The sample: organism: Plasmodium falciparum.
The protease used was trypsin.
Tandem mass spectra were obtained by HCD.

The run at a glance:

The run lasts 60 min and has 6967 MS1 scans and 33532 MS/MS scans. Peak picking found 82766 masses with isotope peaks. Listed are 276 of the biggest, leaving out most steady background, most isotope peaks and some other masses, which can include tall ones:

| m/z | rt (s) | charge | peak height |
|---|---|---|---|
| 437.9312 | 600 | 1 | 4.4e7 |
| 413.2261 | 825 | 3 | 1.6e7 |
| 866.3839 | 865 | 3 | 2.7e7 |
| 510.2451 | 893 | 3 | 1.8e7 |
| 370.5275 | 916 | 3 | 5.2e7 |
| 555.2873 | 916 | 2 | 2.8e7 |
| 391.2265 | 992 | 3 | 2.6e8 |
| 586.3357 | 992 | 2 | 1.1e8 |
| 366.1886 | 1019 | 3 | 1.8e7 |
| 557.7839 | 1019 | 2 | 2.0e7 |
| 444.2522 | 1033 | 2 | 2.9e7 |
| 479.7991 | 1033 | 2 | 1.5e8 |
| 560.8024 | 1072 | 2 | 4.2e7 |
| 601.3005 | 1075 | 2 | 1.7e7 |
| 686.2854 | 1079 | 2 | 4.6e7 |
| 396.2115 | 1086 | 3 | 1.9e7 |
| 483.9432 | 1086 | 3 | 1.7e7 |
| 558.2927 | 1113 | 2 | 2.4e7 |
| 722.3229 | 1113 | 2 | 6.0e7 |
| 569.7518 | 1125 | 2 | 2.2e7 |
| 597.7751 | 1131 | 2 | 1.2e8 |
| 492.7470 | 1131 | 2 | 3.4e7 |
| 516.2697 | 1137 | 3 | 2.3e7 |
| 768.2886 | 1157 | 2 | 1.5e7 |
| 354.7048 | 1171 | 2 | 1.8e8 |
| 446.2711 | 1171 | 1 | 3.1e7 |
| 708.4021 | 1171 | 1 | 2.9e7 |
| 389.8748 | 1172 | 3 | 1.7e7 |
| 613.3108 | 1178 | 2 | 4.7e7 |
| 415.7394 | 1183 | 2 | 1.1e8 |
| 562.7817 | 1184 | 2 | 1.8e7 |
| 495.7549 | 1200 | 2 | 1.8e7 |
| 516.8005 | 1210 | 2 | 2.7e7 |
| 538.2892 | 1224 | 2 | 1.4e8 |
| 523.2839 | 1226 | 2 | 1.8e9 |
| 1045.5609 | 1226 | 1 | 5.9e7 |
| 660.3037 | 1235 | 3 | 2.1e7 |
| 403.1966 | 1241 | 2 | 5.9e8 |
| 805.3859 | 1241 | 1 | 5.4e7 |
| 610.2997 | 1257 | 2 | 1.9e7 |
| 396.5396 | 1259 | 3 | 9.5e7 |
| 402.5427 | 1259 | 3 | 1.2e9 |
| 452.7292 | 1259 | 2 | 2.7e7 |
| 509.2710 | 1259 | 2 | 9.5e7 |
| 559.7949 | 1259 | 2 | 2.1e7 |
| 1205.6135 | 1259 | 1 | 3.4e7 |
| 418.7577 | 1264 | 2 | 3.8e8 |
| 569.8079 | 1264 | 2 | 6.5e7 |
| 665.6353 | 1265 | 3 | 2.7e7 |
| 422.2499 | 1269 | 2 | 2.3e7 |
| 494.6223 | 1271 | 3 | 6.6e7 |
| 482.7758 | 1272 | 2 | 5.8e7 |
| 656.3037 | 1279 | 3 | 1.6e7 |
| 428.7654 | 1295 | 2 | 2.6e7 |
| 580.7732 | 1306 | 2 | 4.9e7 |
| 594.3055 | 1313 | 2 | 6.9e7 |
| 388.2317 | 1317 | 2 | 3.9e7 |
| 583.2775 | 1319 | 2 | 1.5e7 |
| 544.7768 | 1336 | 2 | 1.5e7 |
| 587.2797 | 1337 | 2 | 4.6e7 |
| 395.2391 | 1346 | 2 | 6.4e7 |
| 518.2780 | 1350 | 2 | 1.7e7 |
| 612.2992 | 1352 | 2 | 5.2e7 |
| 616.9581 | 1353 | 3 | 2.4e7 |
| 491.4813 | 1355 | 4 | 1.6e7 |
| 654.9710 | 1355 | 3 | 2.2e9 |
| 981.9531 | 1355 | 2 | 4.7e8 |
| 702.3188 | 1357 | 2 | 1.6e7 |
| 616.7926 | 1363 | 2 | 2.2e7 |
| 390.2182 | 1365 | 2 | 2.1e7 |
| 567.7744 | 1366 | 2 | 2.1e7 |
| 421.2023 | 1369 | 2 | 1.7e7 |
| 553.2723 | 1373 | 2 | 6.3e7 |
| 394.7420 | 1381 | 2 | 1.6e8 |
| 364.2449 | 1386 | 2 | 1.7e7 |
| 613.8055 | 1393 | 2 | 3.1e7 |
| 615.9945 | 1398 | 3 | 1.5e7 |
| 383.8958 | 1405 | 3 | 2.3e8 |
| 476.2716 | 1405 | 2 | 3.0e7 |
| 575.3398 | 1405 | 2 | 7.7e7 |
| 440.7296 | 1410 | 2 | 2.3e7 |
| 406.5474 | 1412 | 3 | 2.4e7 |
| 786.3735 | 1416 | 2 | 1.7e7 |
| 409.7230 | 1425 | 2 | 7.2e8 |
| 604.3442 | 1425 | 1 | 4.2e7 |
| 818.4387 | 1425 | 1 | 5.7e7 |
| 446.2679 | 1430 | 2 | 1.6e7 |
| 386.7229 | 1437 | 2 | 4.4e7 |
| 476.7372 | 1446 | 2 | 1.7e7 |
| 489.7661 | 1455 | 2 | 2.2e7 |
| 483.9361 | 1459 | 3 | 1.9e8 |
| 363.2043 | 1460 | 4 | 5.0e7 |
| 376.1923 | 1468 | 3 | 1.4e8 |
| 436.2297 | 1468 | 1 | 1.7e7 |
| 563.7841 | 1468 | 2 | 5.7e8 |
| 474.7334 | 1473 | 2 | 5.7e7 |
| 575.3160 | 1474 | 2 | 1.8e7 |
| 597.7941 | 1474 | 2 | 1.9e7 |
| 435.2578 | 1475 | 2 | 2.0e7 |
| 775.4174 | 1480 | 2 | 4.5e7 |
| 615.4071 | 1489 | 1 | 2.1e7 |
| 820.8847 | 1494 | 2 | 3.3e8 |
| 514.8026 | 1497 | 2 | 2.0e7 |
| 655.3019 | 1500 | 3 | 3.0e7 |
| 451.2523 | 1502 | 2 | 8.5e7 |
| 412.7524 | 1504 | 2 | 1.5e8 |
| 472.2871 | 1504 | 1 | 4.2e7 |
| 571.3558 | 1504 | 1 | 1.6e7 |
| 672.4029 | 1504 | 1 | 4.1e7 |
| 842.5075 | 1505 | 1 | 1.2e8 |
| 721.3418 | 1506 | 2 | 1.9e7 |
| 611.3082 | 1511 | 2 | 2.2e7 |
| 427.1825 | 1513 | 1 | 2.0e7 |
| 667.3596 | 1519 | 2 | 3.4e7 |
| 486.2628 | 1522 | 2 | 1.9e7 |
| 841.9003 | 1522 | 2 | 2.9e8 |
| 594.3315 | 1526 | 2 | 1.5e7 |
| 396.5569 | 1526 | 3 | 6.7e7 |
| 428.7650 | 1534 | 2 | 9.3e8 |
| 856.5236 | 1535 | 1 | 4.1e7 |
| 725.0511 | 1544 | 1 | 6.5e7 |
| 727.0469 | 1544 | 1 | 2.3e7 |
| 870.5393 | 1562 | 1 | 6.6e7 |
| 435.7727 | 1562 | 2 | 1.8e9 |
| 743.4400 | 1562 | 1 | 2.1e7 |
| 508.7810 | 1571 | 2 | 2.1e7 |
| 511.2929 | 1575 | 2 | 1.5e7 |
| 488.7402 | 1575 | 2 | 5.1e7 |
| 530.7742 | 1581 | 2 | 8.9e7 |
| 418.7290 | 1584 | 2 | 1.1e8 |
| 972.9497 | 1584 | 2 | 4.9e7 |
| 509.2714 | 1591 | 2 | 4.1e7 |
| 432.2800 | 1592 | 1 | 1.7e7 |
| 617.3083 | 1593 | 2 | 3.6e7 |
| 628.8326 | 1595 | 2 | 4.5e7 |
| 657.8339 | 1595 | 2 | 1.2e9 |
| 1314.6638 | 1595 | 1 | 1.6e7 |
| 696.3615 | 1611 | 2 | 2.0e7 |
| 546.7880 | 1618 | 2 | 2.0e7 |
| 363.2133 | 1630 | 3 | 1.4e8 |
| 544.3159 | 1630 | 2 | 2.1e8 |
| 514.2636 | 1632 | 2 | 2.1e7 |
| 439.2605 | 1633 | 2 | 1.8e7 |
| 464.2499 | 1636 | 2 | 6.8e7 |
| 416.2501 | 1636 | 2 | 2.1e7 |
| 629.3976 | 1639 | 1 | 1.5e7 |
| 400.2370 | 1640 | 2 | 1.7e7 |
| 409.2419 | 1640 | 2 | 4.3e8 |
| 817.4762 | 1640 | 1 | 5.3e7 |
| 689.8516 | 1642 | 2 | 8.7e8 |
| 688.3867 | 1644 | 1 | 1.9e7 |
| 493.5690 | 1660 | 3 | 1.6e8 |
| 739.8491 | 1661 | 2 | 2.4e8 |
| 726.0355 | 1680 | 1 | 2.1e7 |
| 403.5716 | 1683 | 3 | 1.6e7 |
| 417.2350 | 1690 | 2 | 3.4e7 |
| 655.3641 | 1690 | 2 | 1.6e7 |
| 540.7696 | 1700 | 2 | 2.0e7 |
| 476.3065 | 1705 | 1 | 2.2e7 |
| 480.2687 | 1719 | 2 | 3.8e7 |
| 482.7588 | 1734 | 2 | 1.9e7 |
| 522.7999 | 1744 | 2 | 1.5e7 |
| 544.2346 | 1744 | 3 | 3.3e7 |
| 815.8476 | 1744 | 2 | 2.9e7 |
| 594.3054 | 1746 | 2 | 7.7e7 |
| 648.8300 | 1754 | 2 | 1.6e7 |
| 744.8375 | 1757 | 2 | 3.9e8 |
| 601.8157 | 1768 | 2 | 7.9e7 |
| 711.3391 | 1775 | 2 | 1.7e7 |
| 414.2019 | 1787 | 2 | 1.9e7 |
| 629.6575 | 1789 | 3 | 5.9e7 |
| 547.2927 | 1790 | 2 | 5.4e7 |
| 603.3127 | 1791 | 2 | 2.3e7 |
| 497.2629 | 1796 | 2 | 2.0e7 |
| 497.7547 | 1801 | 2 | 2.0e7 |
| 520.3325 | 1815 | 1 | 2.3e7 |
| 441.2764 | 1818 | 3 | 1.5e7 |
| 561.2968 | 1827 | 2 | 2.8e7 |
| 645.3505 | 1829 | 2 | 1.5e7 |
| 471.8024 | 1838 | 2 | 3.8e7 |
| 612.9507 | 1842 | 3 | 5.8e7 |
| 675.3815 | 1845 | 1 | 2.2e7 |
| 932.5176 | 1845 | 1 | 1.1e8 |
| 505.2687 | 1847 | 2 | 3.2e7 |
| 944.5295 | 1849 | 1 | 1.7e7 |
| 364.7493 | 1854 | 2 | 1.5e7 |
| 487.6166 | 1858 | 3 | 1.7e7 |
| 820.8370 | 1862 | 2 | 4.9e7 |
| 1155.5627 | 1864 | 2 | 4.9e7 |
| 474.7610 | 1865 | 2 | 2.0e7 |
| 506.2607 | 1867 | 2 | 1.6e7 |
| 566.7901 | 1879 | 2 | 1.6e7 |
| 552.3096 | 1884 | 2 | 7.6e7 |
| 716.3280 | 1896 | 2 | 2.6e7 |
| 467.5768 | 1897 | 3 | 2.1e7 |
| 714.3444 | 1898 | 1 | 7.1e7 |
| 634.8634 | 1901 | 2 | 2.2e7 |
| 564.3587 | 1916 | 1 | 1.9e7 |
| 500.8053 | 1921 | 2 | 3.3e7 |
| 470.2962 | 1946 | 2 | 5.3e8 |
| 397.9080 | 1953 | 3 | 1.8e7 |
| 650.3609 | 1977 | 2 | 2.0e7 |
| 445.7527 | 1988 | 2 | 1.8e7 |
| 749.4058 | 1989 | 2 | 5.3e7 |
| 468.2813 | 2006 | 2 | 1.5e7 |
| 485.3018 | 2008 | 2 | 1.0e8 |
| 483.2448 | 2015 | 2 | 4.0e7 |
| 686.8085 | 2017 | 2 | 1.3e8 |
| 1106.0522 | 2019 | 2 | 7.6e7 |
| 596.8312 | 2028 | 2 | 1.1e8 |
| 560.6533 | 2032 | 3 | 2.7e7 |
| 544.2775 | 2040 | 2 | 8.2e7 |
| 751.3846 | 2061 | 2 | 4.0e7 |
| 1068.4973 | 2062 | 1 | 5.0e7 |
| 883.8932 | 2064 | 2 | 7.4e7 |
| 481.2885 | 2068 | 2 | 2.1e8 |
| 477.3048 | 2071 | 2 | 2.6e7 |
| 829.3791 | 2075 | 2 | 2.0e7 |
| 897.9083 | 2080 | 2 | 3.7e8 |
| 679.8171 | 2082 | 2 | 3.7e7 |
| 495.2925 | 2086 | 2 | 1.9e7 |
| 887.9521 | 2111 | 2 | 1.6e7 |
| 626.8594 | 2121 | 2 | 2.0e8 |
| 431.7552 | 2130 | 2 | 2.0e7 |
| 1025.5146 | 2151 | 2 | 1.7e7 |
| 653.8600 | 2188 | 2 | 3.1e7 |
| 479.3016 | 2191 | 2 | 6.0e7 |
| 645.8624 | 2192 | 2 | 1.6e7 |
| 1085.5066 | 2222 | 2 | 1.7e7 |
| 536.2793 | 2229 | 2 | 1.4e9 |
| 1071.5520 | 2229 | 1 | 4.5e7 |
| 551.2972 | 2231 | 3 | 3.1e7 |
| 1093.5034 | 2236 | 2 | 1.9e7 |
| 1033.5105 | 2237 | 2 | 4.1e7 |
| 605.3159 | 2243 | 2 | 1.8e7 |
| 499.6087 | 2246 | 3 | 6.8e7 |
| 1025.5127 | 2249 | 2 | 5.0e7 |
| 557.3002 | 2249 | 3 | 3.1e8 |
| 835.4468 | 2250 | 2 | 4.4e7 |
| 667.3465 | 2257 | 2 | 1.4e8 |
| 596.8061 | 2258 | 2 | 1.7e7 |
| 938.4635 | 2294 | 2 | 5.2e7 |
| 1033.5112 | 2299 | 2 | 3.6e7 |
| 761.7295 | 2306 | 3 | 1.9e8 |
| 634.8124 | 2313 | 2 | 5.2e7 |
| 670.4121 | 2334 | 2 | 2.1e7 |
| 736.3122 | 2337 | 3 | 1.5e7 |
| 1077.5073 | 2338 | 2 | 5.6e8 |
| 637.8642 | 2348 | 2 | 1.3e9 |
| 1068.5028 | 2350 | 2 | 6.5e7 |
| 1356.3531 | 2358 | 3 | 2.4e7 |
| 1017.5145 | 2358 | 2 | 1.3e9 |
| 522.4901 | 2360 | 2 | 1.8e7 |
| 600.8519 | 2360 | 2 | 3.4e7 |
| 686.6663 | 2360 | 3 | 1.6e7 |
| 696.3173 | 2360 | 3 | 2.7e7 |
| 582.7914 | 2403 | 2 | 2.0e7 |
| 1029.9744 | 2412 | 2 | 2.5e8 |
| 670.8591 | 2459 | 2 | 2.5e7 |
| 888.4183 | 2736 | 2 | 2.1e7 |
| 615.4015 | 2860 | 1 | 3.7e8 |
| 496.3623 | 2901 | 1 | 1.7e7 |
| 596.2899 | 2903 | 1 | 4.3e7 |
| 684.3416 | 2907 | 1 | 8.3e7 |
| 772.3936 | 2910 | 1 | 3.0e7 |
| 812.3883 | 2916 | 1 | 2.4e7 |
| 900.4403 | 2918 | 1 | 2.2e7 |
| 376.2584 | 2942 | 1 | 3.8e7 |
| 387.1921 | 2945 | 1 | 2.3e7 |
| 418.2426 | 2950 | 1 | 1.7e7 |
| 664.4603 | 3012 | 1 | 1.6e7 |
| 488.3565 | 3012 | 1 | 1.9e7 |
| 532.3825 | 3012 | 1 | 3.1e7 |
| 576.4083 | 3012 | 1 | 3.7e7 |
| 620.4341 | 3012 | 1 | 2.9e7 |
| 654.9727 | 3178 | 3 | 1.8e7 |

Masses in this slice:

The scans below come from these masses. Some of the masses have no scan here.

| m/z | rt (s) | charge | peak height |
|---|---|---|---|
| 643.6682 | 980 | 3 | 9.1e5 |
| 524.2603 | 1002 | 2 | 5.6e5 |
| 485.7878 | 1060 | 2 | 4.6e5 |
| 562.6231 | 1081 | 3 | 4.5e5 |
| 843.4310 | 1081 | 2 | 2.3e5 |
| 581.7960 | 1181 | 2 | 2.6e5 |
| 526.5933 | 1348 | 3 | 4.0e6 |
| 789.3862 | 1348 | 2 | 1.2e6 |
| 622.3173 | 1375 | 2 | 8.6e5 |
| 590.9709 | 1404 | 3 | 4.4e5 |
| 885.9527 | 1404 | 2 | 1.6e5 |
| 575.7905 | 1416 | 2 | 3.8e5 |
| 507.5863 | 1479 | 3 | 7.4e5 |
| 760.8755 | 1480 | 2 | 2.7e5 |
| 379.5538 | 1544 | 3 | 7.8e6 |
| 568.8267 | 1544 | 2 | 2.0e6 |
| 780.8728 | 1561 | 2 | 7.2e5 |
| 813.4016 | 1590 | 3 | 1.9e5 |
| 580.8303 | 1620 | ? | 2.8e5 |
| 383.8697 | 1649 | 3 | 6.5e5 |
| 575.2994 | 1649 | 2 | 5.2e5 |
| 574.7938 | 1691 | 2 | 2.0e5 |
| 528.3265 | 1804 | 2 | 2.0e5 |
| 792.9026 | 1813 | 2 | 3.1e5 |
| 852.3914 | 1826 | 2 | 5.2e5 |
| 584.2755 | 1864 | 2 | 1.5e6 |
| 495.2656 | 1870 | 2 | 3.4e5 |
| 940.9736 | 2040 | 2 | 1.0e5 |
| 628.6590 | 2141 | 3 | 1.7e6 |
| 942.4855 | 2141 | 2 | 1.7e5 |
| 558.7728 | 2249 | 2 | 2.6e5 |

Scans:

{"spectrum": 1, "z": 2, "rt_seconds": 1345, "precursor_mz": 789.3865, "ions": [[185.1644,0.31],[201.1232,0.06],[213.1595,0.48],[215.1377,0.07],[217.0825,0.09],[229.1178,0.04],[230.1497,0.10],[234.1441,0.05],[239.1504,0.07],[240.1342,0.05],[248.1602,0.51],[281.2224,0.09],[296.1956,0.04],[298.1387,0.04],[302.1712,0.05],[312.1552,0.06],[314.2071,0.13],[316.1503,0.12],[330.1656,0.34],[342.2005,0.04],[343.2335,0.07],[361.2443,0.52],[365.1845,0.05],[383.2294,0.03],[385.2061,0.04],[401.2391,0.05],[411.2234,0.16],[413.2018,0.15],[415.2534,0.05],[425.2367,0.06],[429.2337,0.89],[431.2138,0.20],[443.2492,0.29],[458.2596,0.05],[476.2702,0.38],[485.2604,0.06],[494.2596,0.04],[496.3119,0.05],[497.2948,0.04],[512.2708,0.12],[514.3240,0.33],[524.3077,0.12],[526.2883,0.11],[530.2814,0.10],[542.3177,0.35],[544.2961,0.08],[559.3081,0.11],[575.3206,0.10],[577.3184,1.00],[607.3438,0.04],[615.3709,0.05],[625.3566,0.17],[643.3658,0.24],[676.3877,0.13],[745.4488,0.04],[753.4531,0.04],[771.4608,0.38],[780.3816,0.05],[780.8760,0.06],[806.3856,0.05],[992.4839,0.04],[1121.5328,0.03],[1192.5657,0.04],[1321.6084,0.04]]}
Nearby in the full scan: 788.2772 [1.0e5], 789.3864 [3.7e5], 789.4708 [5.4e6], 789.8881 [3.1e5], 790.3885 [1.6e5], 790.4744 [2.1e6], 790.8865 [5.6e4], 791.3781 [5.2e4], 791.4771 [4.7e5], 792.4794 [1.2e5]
Possible identities:
1. QKEAESVC[Carbamidomethyl]APIMSK (90%)
Peak assignments: 234.14 is y2; 365.18 is y3; 575.32 is y5; 806.39 is y7; 992.48 is y9; 1121.53 is y10; 1192.57 is y11; 1321.61 is y12; 239.15 is b2-H2O; 240.13 is b2-NH3; 780.38 is parent-H2O++; 780.88 is parent-NH3++

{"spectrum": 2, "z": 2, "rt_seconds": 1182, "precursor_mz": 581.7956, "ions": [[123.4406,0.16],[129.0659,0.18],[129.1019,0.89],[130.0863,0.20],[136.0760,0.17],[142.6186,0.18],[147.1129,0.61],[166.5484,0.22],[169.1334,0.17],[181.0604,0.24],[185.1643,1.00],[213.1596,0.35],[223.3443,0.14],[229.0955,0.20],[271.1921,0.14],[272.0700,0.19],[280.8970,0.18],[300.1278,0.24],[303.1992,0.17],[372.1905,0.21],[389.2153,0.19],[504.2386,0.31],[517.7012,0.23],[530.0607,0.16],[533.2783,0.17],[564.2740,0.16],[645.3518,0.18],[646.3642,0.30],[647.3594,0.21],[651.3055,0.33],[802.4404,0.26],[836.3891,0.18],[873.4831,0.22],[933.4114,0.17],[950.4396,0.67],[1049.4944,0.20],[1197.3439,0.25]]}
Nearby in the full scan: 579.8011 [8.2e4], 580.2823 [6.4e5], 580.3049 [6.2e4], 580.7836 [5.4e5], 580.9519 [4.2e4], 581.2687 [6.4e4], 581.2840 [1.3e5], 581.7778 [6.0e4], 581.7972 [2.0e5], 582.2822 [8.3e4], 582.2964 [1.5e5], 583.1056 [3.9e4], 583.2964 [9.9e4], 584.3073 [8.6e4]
Possible identities:
1. IVNNAFDQNK (99%)
Peak assignments: 147.11 is y1; 389.22 is y3; 504.24 is y4; 651.31 is y5; 836.39 is y7; 950.44 is y8; 1049.49 is y9; 213.16 is b2; 129.10 is y1-H2O; 130.09 is y1-NH3; 372.19 is y3-NH3; 933.41 is y8-NH3; 185.16 is a2; 300.13 is internal-NNA

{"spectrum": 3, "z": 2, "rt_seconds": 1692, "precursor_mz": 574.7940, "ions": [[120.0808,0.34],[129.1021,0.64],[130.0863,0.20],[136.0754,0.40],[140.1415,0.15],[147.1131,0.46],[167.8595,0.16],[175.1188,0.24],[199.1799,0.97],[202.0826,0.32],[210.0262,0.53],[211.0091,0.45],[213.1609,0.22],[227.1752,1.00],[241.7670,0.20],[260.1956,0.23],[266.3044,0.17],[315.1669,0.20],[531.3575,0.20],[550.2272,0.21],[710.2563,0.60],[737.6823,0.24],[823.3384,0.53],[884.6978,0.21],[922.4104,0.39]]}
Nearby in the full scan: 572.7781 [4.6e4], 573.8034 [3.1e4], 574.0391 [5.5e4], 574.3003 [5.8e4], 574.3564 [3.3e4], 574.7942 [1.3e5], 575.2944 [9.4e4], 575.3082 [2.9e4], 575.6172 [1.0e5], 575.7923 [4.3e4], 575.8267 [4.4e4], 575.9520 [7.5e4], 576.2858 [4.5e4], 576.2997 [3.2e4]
Possible identities:
1. LLVLC[Carbamidomethyl]ENC[Carbamidomethyl]K (99%)
Peak assignments: 147.11 is y1; 550.23 is y4; 710.26 is y5; 823.34 is y6; 922.41 is y7; 227.18 is b2; 129.10 is y1-H2O; 130.09 is y1-NH3; 199.18 is a2; 213.16 is internal-LV

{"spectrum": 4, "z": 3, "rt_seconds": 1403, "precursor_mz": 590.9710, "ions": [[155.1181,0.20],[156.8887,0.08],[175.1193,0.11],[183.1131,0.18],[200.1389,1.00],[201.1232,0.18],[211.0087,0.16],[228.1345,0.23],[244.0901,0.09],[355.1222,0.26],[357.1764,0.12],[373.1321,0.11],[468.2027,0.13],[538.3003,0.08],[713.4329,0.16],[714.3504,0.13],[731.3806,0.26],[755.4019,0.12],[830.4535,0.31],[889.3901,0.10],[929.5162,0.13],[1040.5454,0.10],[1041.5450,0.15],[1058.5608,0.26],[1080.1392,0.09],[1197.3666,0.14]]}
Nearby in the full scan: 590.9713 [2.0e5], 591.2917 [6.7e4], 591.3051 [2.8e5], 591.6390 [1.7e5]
Possible identities:
1. NIEENIEVVNNNNKK (90%)
Peak assignments: 731.38 is y6; 830.45 is y7; 929.52 is y8; 1058.56 is y9; 228.13 is b2; 357.18 is b3; 714.35 is y6-NH3; 1041.55 is y9-NH3; 200.14 is a2

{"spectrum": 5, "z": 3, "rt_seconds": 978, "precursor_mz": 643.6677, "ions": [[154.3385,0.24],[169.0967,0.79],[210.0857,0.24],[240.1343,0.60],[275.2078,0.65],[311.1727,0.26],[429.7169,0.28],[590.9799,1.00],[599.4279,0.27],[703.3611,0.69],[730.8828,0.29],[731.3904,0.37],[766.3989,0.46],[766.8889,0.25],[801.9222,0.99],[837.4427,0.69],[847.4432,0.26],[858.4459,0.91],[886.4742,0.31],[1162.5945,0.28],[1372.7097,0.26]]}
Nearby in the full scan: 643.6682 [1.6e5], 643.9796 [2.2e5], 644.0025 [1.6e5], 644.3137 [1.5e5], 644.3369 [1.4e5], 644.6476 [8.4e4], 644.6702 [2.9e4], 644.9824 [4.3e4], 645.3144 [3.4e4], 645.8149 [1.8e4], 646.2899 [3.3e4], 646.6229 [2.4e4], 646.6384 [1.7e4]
Possible identities:
1. SAPAAAAQVTTEKPSEDKK (90%)
Peak assignments: 275.21 is y2; 703.36 is y6; 1162.59 is y10; 730.88 is y13++; 766.40 is y14++; 801.92 is y15++; 837.44 is y16++; 590.98 is y17+++; 169.10 is internal-AP; 240.13 is internal-APA; 311.17 is internal-APAA; 731.39 is y13++ 13C

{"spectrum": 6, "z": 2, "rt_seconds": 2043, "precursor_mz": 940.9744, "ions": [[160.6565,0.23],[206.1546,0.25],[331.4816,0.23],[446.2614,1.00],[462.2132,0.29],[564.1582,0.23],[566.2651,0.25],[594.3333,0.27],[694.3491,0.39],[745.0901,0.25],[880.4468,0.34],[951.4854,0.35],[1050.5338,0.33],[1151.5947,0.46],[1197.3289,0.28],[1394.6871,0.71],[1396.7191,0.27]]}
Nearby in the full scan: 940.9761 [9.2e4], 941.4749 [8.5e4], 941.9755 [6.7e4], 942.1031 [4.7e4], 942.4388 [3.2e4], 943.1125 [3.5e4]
Possible identities:
1. GSGTALGWTVAWKNNYR (90%)
Peak assignments: 566.27 is y4; 880.45 is y6; 951.49 is y7; 1050.53 is y8; 1151.59 is y9; 1394.69 is y11

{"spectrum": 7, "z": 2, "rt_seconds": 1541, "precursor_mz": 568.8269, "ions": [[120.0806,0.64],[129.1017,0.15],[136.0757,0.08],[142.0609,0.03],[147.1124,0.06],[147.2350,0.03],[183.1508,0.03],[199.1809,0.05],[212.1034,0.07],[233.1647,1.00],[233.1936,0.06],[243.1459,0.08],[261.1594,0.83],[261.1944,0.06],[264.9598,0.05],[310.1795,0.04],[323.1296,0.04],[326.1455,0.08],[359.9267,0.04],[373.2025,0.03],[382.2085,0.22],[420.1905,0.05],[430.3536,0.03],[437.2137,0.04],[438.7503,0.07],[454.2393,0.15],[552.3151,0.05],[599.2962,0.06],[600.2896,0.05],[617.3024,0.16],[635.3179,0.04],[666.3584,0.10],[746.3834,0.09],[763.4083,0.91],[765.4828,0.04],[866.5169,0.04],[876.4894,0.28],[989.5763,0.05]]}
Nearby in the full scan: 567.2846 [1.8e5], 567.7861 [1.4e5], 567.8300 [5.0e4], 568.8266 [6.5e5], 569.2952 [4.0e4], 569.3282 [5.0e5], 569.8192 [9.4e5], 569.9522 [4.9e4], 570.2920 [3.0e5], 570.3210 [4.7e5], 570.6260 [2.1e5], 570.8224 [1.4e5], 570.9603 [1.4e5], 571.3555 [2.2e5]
Possible identities:
1. FLLPNNKYK (99%)
Peak assignments: 147.11 is y1; 310.18 is y2; 552.32 is y4; 666.36 is y5; 763.41 is y6; 382.21 is y6++; 876.49 is y7; 438.75 is y7++; 989.58 is y8; 261.16 is b2; 129.10 is y1-H2O; 746.38 is y6-NH3; 243.15 is b2-H2O; 233.16 is a2; 212.10 is internal-PN; 326.15 is internal-PNN; 454.24 is internal-PNNK; 617.30 is internal-PNNKY; 120.08 is immonium F; 136.08 is immonium Y

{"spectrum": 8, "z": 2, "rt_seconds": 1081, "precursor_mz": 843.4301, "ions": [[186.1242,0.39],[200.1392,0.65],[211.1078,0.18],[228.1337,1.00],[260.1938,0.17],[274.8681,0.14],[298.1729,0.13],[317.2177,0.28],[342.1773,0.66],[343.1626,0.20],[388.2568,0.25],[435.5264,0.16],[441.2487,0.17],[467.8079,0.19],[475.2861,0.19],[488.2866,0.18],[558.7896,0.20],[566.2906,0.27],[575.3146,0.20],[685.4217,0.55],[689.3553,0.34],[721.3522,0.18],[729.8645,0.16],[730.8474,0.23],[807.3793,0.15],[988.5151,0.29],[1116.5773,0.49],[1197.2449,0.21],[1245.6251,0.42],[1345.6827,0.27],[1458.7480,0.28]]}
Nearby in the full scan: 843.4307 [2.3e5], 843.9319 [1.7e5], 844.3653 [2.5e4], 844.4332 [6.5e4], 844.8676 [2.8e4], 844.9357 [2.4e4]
Possible identities:
1. NLNVEGAGNKNSNNLK (99%)
Peak assignments: 260.19 is y2; 488.29 is y4; 575.31 is y5; 689.36 is y6; 988.52 is y9; 1116.58 is y11; 558.79 is y11++; 1245.63 is y12; 1458.75 is y14; 729.86 is y14++; 228.13 is b2; 342.18 is b3; 441.25 is b4; 721.35 is y14-NH3++; 211.11 is b2-NH3; 200.14 is a2; 343.16 is internal-NVE

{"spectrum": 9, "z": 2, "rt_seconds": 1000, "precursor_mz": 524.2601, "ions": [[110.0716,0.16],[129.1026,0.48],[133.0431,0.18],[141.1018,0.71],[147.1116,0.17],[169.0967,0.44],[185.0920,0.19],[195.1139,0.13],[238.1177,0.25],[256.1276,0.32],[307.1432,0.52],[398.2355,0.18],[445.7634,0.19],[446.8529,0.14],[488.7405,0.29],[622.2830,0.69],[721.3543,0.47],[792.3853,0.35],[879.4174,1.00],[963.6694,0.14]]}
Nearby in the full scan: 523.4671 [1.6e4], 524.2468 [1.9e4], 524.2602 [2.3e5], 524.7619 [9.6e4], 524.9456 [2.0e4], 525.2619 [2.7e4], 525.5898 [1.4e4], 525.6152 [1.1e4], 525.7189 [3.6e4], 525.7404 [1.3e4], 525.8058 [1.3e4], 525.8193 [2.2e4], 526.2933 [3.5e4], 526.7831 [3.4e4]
Possible identities:
1. APSAVVSEC[Carbamidomethyl]K (99%)
Peak assignments: 147.11 is y1; 307.14 is y2; 622.28 is y5; 721.35 is y6; 792.39 is y7; 879.42 is y8; 488.74 is y9++; 169.10 is b2; 256.13 is b3; 129.10 is y1-H2O; 238.12 is b3-H2O; 141.10 is a2; 185.09 is internal-PS; 133.04 is immonium C(cam)

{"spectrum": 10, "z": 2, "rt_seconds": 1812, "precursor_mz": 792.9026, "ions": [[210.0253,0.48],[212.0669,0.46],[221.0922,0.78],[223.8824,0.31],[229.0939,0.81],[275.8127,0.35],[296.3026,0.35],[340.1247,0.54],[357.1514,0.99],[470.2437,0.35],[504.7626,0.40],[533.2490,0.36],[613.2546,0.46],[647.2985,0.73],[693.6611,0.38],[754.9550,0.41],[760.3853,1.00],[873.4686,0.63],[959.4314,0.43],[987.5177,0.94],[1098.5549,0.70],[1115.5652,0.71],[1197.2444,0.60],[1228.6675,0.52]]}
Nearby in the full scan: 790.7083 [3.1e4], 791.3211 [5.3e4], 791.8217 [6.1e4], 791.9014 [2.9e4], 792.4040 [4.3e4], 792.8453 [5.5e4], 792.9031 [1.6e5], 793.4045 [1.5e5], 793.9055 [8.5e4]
Possible identities:
1. NNQLQNILNEEQK (99%)
Peak assignments: 533.25 is y4; 647.30 is y5; 760.39 is y6; 873.47 is y7; 987.52 is y8; 1115.57 is y9; 1228.67 is y10; 229.09 is b2; 357.15 is b3; 470.24 is b4; 1098.55 is y9-NH3; 212.07 is b2-NH3; 340.12 is b3-NH3

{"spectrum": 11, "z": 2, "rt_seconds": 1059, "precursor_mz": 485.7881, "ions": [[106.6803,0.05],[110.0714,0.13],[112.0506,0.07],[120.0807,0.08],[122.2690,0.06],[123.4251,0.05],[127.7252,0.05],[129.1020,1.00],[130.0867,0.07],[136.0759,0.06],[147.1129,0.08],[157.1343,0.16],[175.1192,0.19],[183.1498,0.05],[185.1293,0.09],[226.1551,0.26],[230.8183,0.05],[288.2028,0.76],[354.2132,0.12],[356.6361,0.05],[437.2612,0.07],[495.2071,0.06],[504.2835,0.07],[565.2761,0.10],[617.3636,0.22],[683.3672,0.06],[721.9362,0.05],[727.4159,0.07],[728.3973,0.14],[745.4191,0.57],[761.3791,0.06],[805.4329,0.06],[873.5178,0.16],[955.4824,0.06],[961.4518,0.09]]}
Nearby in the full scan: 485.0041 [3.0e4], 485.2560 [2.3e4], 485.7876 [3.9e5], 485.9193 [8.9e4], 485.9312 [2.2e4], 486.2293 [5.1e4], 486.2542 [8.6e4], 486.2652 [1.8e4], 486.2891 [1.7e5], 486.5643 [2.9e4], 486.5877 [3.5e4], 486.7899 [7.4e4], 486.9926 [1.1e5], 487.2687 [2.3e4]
Possible identities:
1. PKQITDIR (99%)
Peak assignments: 175.12 is y1; 288.20 is y2; 504.28 is y4; 617.36 is y5; 745.42 is y6; 873.52 is y7; 437.26 is y7++; 226.16 is b2; 354.21 is b3; 683.37 is b6; 727.42 is y6-H2O; 728.40 is y6-NH3

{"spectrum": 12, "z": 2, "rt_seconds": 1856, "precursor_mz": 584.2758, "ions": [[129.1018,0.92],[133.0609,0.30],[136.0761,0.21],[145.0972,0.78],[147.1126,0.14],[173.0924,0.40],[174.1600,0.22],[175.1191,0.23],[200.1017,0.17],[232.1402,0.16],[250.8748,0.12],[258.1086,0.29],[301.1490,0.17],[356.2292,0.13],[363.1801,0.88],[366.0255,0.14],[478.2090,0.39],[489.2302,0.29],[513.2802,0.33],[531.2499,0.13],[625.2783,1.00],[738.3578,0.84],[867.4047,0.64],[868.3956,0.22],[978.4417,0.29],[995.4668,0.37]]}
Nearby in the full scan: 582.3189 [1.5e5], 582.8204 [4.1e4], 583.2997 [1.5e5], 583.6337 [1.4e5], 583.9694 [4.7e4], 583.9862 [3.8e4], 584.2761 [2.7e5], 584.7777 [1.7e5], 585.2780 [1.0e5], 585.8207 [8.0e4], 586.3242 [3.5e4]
Possible identities:
1. TAQELFDMGR (99%)
Peak assignments: 175.12 is y1; 232.14 is y2; 363.18 is y3; 478.21 is y4; 625.28 is y5; 738.36 is y6; 867.40 is y7; 995.47 is y8; 173.09 is b2; 301.15 is b3; 978.44 is y8-NH3; 489.23 is y8-H2O++; 145.10 is a2; 200.10 is internal-AQ; 258.11 is internal-QE

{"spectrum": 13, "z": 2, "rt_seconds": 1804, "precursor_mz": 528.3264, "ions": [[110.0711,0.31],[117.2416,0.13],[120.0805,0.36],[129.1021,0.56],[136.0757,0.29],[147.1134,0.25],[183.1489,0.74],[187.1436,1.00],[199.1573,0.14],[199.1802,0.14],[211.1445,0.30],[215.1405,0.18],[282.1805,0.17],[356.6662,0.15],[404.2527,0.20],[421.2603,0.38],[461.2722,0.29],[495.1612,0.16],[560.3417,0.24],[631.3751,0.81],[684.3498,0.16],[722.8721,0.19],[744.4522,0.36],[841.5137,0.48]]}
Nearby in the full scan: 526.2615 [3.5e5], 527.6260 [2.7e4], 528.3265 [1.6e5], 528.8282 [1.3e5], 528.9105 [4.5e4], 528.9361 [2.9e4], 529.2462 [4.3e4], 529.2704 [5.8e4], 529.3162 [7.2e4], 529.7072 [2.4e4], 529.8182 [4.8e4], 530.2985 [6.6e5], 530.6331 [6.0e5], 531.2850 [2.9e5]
Possible identities:
1. TIPLAVGGTVK (99%)
Peak assignments: 147.11 is y1; 404.25 is y4; 461.27 is y5; 560.34 is y6; 631.38 is y7; 744.45 is y8; 841.51 is y9; 421.26 is y9++; 215.14 is b2; 129.10 is y1-H2O; 187.14 is a2; 183.15 is internal-IP-CO; 211.14 is internal-IP; 282.18 is internal-PLA

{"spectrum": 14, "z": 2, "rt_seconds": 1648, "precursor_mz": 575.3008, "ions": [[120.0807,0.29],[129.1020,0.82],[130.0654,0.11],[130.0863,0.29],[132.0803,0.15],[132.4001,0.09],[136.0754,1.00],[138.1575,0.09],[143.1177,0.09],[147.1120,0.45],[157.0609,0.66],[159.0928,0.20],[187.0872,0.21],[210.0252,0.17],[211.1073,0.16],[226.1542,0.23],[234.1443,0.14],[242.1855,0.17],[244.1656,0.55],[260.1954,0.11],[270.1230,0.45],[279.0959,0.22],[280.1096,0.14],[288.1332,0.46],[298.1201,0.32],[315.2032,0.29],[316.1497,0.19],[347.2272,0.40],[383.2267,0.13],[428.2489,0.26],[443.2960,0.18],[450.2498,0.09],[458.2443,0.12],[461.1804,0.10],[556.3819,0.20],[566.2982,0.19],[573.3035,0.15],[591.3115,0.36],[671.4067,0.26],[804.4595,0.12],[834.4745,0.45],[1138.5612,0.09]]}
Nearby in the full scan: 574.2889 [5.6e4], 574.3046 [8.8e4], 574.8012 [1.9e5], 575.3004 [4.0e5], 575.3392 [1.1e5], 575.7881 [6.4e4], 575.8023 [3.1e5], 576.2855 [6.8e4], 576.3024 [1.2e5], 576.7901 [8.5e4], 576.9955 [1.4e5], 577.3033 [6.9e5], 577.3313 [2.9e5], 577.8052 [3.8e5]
Possible identities:
1. EWYDLKAPK (99%)
Peak assignments: 147.11 is y1; 244.17 is y2; 315.20 is y3; 443.30 is y4; 556.38 is y5; 671.41 is y6; 834.47 is y7; 129.10 is y1-H2O; 130.09 is y1-NH3; 226.15 is y2-H2O; 298.12 is b2-H2O; 461.18 is b3-H2O; 288.13 is a2; 566.30 is parent-H2O++; 242.19 is internal-LK; 279.10 is internal-YD; 428.25 is internal-DLKA; 136.08 is immonium Y; 159.09 is immonium W

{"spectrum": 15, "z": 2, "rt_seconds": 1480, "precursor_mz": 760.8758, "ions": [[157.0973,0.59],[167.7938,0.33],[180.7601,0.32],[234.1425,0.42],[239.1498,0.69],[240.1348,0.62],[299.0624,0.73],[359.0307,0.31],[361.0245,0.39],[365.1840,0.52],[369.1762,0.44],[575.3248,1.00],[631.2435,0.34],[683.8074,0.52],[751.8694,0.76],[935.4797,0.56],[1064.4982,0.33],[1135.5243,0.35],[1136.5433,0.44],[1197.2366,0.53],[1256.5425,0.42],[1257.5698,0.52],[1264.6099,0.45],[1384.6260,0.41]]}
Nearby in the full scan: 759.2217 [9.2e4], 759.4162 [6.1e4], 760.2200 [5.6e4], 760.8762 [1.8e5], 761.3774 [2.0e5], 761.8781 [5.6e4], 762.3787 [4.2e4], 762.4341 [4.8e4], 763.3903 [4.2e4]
Compared with scan 1, this peptide measures about 57.02 Da lighter. The peaks in common include scan 1's y2, y3 and y5. Shifted by that mass: that scan's y9 to 935.48, y10 to 1064.50, y12 to 1264.61.
Possible identities:
1. QKEAESVCAPIMSK (90%)
Peak assignments: 234.14 is y2; 365.18 is y3; 575.32 is y5; 935.48 is y9; 1064.50 is y10; 1264.61 is y12; 239.15 is b2-H2O; 240.13 is b2-NH3; 369.18 is b3-NH3; 751.87 is parent-H2O++

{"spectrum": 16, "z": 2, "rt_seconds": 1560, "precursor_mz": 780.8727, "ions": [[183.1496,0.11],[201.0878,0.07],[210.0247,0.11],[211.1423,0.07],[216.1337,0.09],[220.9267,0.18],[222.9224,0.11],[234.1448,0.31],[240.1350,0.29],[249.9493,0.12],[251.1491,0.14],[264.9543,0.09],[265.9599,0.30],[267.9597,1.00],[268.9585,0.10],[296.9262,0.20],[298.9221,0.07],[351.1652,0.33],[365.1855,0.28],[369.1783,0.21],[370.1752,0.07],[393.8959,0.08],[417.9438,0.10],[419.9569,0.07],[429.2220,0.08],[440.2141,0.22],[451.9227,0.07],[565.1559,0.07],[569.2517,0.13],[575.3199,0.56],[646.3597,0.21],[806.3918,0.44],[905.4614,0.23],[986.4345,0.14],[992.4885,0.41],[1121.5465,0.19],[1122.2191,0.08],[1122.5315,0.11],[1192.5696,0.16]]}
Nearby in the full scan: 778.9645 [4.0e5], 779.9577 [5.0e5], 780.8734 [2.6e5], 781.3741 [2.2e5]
Against scan 1, the neutral mass is about 17.03 Da lighter. Recurring here: that scan's y2, y3, y5, y7, y9, y10 and y11.
Possible identities:
1. [Gln->pyro-Glu]-QKEAESVC[Carbamidomethyl]APIMSK (99%)
Peak assignments: 234.14 is y2; 365.19 is y3; 575.32 is y5; 646.36 is y6; 806.39 is y7; 905.46 is y8; 992.49 is y9; 1121.55 is y10; 1192.57 is y11; 240.14 is b2; 369.18 is b3; 440.21 is b4; 569.25 is b5; 986.43 is b9; 216.13 is y2-H2O; 351.17 is b3-H2O; 183.15 is internal-PI-CO; 201.09 is internal-EA; 211.14 is internal-PI

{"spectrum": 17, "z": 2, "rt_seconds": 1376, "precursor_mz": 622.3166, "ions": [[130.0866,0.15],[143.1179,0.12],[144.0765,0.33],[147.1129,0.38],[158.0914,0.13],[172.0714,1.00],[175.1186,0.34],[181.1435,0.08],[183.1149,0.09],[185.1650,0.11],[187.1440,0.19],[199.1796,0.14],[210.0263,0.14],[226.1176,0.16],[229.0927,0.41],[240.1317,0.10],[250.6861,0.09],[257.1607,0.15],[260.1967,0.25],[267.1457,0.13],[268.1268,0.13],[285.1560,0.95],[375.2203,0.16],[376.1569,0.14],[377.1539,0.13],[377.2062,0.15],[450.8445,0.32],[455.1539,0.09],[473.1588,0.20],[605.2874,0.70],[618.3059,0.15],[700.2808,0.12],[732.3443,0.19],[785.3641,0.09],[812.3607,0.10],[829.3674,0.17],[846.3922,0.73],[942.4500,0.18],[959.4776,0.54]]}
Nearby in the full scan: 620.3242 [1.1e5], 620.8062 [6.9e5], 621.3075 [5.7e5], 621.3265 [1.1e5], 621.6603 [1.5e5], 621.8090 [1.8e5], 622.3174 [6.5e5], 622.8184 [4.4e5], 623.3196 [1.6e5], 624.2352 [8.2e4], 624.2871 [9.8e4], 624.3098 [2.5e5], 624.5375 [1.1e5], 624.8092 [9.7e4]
Possible identities:
1. NGLINNNEDIK (99%)
Peak assignments: 147.11 is y1; 260.20 is y2; 375.22 is y3; 618.31 is y5; 732.34 is y6; 846.39 is y7; 959.48 is y8; 172.07 is b2; 285.16 is b3; 130.09 is y1-NH3; 829.37 is y7-NH3; 942.45 is y8-NH3; 267.15 is b3-H2O; 268.13 is b3-NH3; 144.08 is a2; 257.16 is a3; 229.09 is internal-NN; 473.16 is internal-NNED

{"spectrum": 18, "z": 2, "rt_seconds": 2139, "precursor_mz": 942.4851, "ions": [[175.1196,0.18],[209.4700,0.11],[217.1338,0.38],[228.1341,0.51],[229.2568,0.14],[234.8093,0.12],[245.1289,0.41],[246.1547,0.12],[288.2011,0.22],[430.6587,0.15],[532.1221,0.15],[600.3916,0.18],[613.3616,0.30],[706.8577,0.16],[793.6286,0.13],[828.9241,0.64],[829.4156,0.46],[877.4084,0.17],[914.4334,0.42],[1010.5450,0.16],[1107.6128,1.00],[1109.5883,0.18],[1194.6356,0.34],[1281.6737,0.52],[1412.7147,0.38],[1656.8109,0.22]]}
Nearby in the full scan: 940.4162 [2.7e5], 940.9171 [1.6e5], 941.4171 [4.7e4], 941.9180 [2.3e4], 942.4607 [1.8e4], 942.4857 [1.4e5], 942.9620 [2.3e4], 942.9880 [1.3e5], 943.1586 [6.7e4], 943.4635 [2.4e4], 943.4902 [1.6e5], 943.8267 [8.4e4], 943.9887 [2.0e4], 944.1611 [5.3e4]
Possible identities:
1. INPFMSSPC[Carbamidomethyl]HIQIIAR (99%)
Peak assignments: 175.12 is y1; 246.15 is y2; 600.39 is y5; 1010.55 is y8; 1107.61 is y9; 1194.64 is y10; 1281.67 is y11; 1412.71 is y12; 706.86 is y12++; 1656.81 is y14; 828.92 is y14++; 228.13 is b2; 217.13 is internal-PF-CO; 245.13 is internal-PF

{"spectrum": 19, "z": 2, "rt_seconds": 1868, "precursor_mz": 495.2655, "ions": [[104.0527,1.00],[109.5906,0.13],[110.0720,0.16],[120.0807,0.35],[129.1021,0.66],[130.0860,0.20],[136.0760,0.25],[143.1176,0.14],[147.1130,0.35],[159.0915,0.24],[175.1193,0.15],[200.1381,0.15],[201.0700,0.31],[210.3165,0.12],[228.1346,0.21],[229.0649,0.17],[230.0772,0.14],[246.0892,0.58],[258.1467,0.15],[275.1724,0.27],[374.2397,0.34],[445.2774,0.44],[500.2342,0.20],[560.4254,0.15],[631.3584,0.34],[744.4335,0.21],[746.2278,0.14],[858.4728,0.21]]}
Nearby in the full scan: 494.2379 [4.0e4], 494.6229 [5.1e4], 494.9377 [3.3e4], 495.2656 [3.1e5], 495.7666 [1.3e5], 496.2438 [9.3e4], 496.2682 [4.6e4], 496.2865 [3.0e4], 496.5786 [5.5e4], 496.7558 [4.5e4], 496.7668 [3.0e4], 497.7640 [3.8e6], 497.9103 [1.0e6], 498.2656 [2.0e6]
Possible identities:
1. MNLWAVQK (99%)
Peak assignments: 147.11 is y1; 275.17 is y2; 374.24 is y3; 445.28 is y4; 631.36 is y5; 744.43 is y6; 858.47 is y7; 246.09 is b2; 129.10 is y1-H2O; 130.09 is y1-NH3; 258.15 is y2-NH3; 229.06 is b2-NH3; 200.14 is internal-NL-CO; 228.13 is internal-NL; 104.05 is immonium M; 159.09 is immonium W

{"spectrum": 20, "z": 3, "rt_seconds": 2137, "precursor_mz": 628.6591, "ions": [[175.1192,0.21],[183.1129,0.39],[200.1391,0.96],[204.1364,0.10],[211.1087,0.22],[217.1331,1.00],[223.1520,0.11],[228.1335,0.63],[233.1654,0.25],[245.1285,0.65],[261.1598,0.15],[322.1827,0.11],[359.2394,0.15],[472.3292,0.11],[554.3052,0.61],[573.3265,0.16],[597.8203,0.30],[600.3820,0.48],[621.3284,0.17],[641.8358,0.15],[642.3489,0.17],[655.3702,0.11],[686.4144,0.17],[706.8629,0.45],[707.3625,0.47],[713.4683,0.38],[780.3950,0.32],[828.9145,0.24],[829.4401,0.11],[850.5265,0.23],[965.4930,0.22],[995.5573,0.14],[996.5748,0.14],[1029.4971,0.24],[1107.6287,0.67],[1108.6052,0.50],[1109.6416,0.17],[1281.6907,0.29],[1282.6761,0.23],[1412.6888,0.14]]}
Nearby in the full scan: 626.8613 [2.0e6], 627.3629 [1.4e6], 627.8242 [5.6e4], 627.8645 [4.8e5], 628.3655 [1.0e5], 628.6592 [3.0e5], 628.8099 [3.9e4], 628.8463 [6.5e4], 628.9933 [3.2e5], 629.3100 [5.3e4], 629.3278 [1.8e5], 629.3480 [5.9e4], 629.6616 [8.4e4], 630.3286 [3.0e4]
The same neutral mass as scan 18, at another charge and at about the same time. The peaks in common include that scan's b2, y1, y5, y9, y11, y12, y12++ and y14++.
Possible identities:
1. INPFMSSPC[Carbamidomethyl]HIQIIAR (99%)
Peak assignments: 175.12 is y1; 359.24 is y3; 472.33 is y4; 600.38 is y5; 713.47 is y6; 850.53 is y7; 1107.63 is y9; 554.31 is y9++; 597.82 is y10++; 1281.69 is y11; 1412.69 is y12; 706.86 is y12++; 780.40 is y13++; 828.91 is y14++; 228.13 is b2; 211.11 is b2-NH3; 200.14 is a2; 217.13 is internal-PF-CO; 245.13 is internal-PF; 707.36 is y12++ 13C

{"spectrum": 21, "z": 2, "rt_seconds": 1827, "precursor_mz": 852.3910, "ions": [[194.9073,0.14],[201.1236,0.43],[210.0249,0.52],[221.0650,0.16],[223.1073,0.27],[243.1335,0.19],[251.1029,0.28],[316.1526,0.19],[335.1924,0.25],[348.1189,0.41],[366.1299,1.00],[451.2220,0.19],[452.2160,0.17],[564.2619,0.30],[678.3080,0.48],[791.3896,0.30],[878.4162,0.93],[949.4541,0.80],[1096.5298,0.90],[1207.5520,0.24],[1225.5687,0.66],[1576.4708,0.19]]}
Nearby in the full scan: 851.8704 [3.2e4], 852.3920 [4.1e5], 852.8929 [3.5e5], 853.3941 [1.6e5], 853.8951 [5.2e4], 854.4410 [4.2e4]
Possible identities:
1. YSDIEFASLNNDSTK (99%)
Peak assignments: 335.19 is y3; 564.26 is y5; 678.31 is y6; 791.39 is y7; 878.42 is y8; 949.45 is y9; 1096.53 is y10; 1225.57 is y11; 251.10 is b2; 366.13 is b3; 1207.55 is y11-H2O; 348.12 is b3-H2O; 223.11 is a2; 201.12 is internal-SL; 243.13 is internal-IE; 316.15 is internal-SDI

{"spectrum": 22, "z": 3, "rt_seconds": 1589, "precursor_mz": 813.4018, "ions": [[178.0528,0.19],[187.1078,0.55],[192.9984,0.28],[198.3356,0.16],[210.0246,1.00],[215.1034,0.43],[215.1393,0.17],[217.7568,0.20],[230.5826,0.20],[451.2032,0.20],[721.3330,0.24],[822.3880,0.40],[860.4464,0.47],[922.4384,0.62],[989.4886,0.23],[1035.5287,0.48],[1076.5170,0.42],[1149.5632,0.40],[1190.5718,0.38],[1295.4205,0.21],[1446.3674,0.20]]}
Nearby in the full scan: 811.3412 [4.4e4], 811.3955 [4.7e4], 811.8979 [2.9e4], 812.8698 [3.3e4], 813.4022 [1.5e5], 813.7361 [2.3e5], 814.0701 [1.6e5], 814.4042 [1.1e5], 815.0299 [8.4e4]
Possible identities:
1. DVITNHAGNINVNSENGSNVEIK (90%)
Peak assignments: 860.45 is y8; 989.49 is y9; 1076.52 is y10; 1190.57 is y11; 215.10 is b2; 922.44 is b9; 1035.53 is b10; 1149.56 is b11; 187.11 is a2; 215.14 is internal-IT

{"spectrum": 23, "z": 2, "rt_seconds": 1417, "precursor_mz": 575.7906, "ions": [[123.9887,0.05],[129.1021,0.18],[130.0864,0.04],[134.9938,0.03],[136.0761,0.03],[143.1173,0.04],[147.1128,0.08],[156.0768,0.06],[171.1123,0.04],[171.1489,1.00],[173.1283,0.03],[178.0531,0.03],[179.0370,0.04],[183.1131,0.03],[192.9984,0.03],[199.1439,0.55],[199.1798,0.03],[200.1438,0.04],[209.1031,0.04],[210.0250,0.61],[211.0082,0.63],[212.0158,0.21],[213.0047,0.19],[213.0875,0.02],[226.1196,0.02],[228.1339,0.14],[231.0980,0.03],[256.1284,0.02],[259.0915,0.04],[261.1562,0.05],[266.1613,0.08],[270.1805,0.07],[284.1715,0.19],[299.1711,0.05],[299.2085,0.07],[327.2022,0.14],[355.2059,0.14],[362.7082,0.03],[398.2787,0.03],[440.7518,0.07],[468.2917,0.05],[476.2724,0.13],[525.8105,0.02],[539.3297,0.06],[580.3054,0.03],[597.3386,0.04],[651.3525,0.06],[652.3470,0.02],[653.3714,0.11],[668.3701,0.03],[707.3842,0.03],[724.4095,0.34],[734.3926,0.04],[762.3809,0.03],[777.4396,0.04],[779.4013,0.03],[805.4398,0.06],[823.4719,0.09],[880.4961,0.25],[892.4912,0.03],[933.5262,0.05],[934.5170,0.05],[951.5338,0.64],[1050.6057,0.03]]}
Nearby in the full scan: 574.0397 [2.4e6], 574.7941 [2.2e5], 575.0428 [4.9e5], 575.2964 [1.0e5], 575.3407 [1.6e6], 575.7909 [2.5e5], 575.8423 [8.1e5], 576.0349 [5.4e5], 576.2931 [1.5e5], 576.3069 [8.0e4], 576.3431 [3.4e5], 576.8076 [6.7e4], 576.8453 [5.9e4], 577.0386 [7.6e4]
Possible identities:
1. EEIQNYINK (90%)
Peak assignments: 147.11 is y1; 261.16 is y2; 651.35 is y5; 779.40 is y6; 892.49 is y7; 259.09 is b2; 129.10 is y1-H2O; 130.09 is y1-NH3; 762.38 is y6-NH3; 231.10 is a2; 136.08 is immonium Y
Apparently also in the isolation window: VVAGVANALAHK (2+, m/z 575.34): 199.14 is b2; 270.18 is b3; 284.17 is y2; 327.20 is b4; 468.29 is y4; 539.33 is y5; 653.37 is y6; 724.41 is y7; 880.50 is y9; 951.53 is y10; 1050.61 is y11

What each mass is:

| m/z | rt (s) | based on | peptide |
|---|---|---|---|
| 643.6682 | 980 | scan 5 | SAPAAAAQVTTEKPSEDKK |
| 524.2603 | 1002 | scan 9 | APSAVVSEC[Carbamidomethyl]K |
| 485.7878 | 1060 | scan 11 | PKQITDIR |
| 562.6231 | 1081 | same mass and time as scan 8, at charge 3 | NLNVEGAGNKNSNNLK |
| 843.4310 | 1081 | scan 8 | NLNVEGAGNKNSNNLK |
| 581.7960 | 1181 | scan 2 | IVNNAFDQNK |
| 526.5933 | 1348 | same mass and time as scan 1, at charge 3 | QKEAESVC[Carbamidomethyl]APIMSK |
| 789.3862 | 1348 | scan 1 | QKEAESVC[Carbamidomethyl]APIMSK |
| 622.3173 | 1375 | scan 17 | NGLINNNEDIK |
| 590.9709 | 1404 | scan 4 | NIEENIEVVNNNNKK |
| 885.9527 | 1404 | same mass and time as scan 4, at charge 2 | NIEENIEVVNNNNKK |
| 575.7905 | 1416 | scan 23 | EEIQNYINK |
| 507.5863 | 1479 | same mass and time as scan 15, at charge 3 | QKEAESVCAPIMSK |
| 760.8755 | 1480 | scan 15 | QKEAESVCAPIMSK |
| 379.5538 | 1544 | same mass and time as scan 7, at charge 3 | FLLPNNKYK |
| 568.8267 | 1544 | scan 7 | FLLPNNKYK |
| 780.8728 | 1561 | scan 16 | [Gln->pyro-Glu]-QKEAESVC[Carbamidomethyl]APIMSK |
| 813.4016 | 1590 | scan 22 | DVITNHAGNINVNSENGSNVEIK |
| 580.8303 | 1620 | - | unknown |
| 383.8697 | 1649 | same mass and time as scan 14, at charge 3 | EWYDLKAPK |
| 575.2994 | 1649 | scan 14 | EWYDLKAPK |
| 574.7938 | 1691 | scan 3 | LLVLC[Carbamidomethyl]ENC[Carbamidomethyl]K |
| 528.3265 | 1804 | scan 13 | TIPLAVGGTVK |
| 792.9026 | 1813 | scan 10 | NNQLQNILNEEQK |
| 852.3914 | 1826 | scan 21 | YSDIEFASLNNDSTK |
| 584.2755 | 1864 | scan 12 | TAQELFDMGR |
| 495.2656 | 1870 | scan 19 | MNLWAVQK |
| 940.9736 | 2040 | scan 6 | GSGTALGWTVAWKNNYR |
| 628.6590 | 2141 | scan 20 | INPFMSSPC[Carbamidomethyl]HIQIIAR |
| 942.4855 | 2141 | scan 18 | INPFMSSPC[Carbamidomethyl]HIQIIAR |
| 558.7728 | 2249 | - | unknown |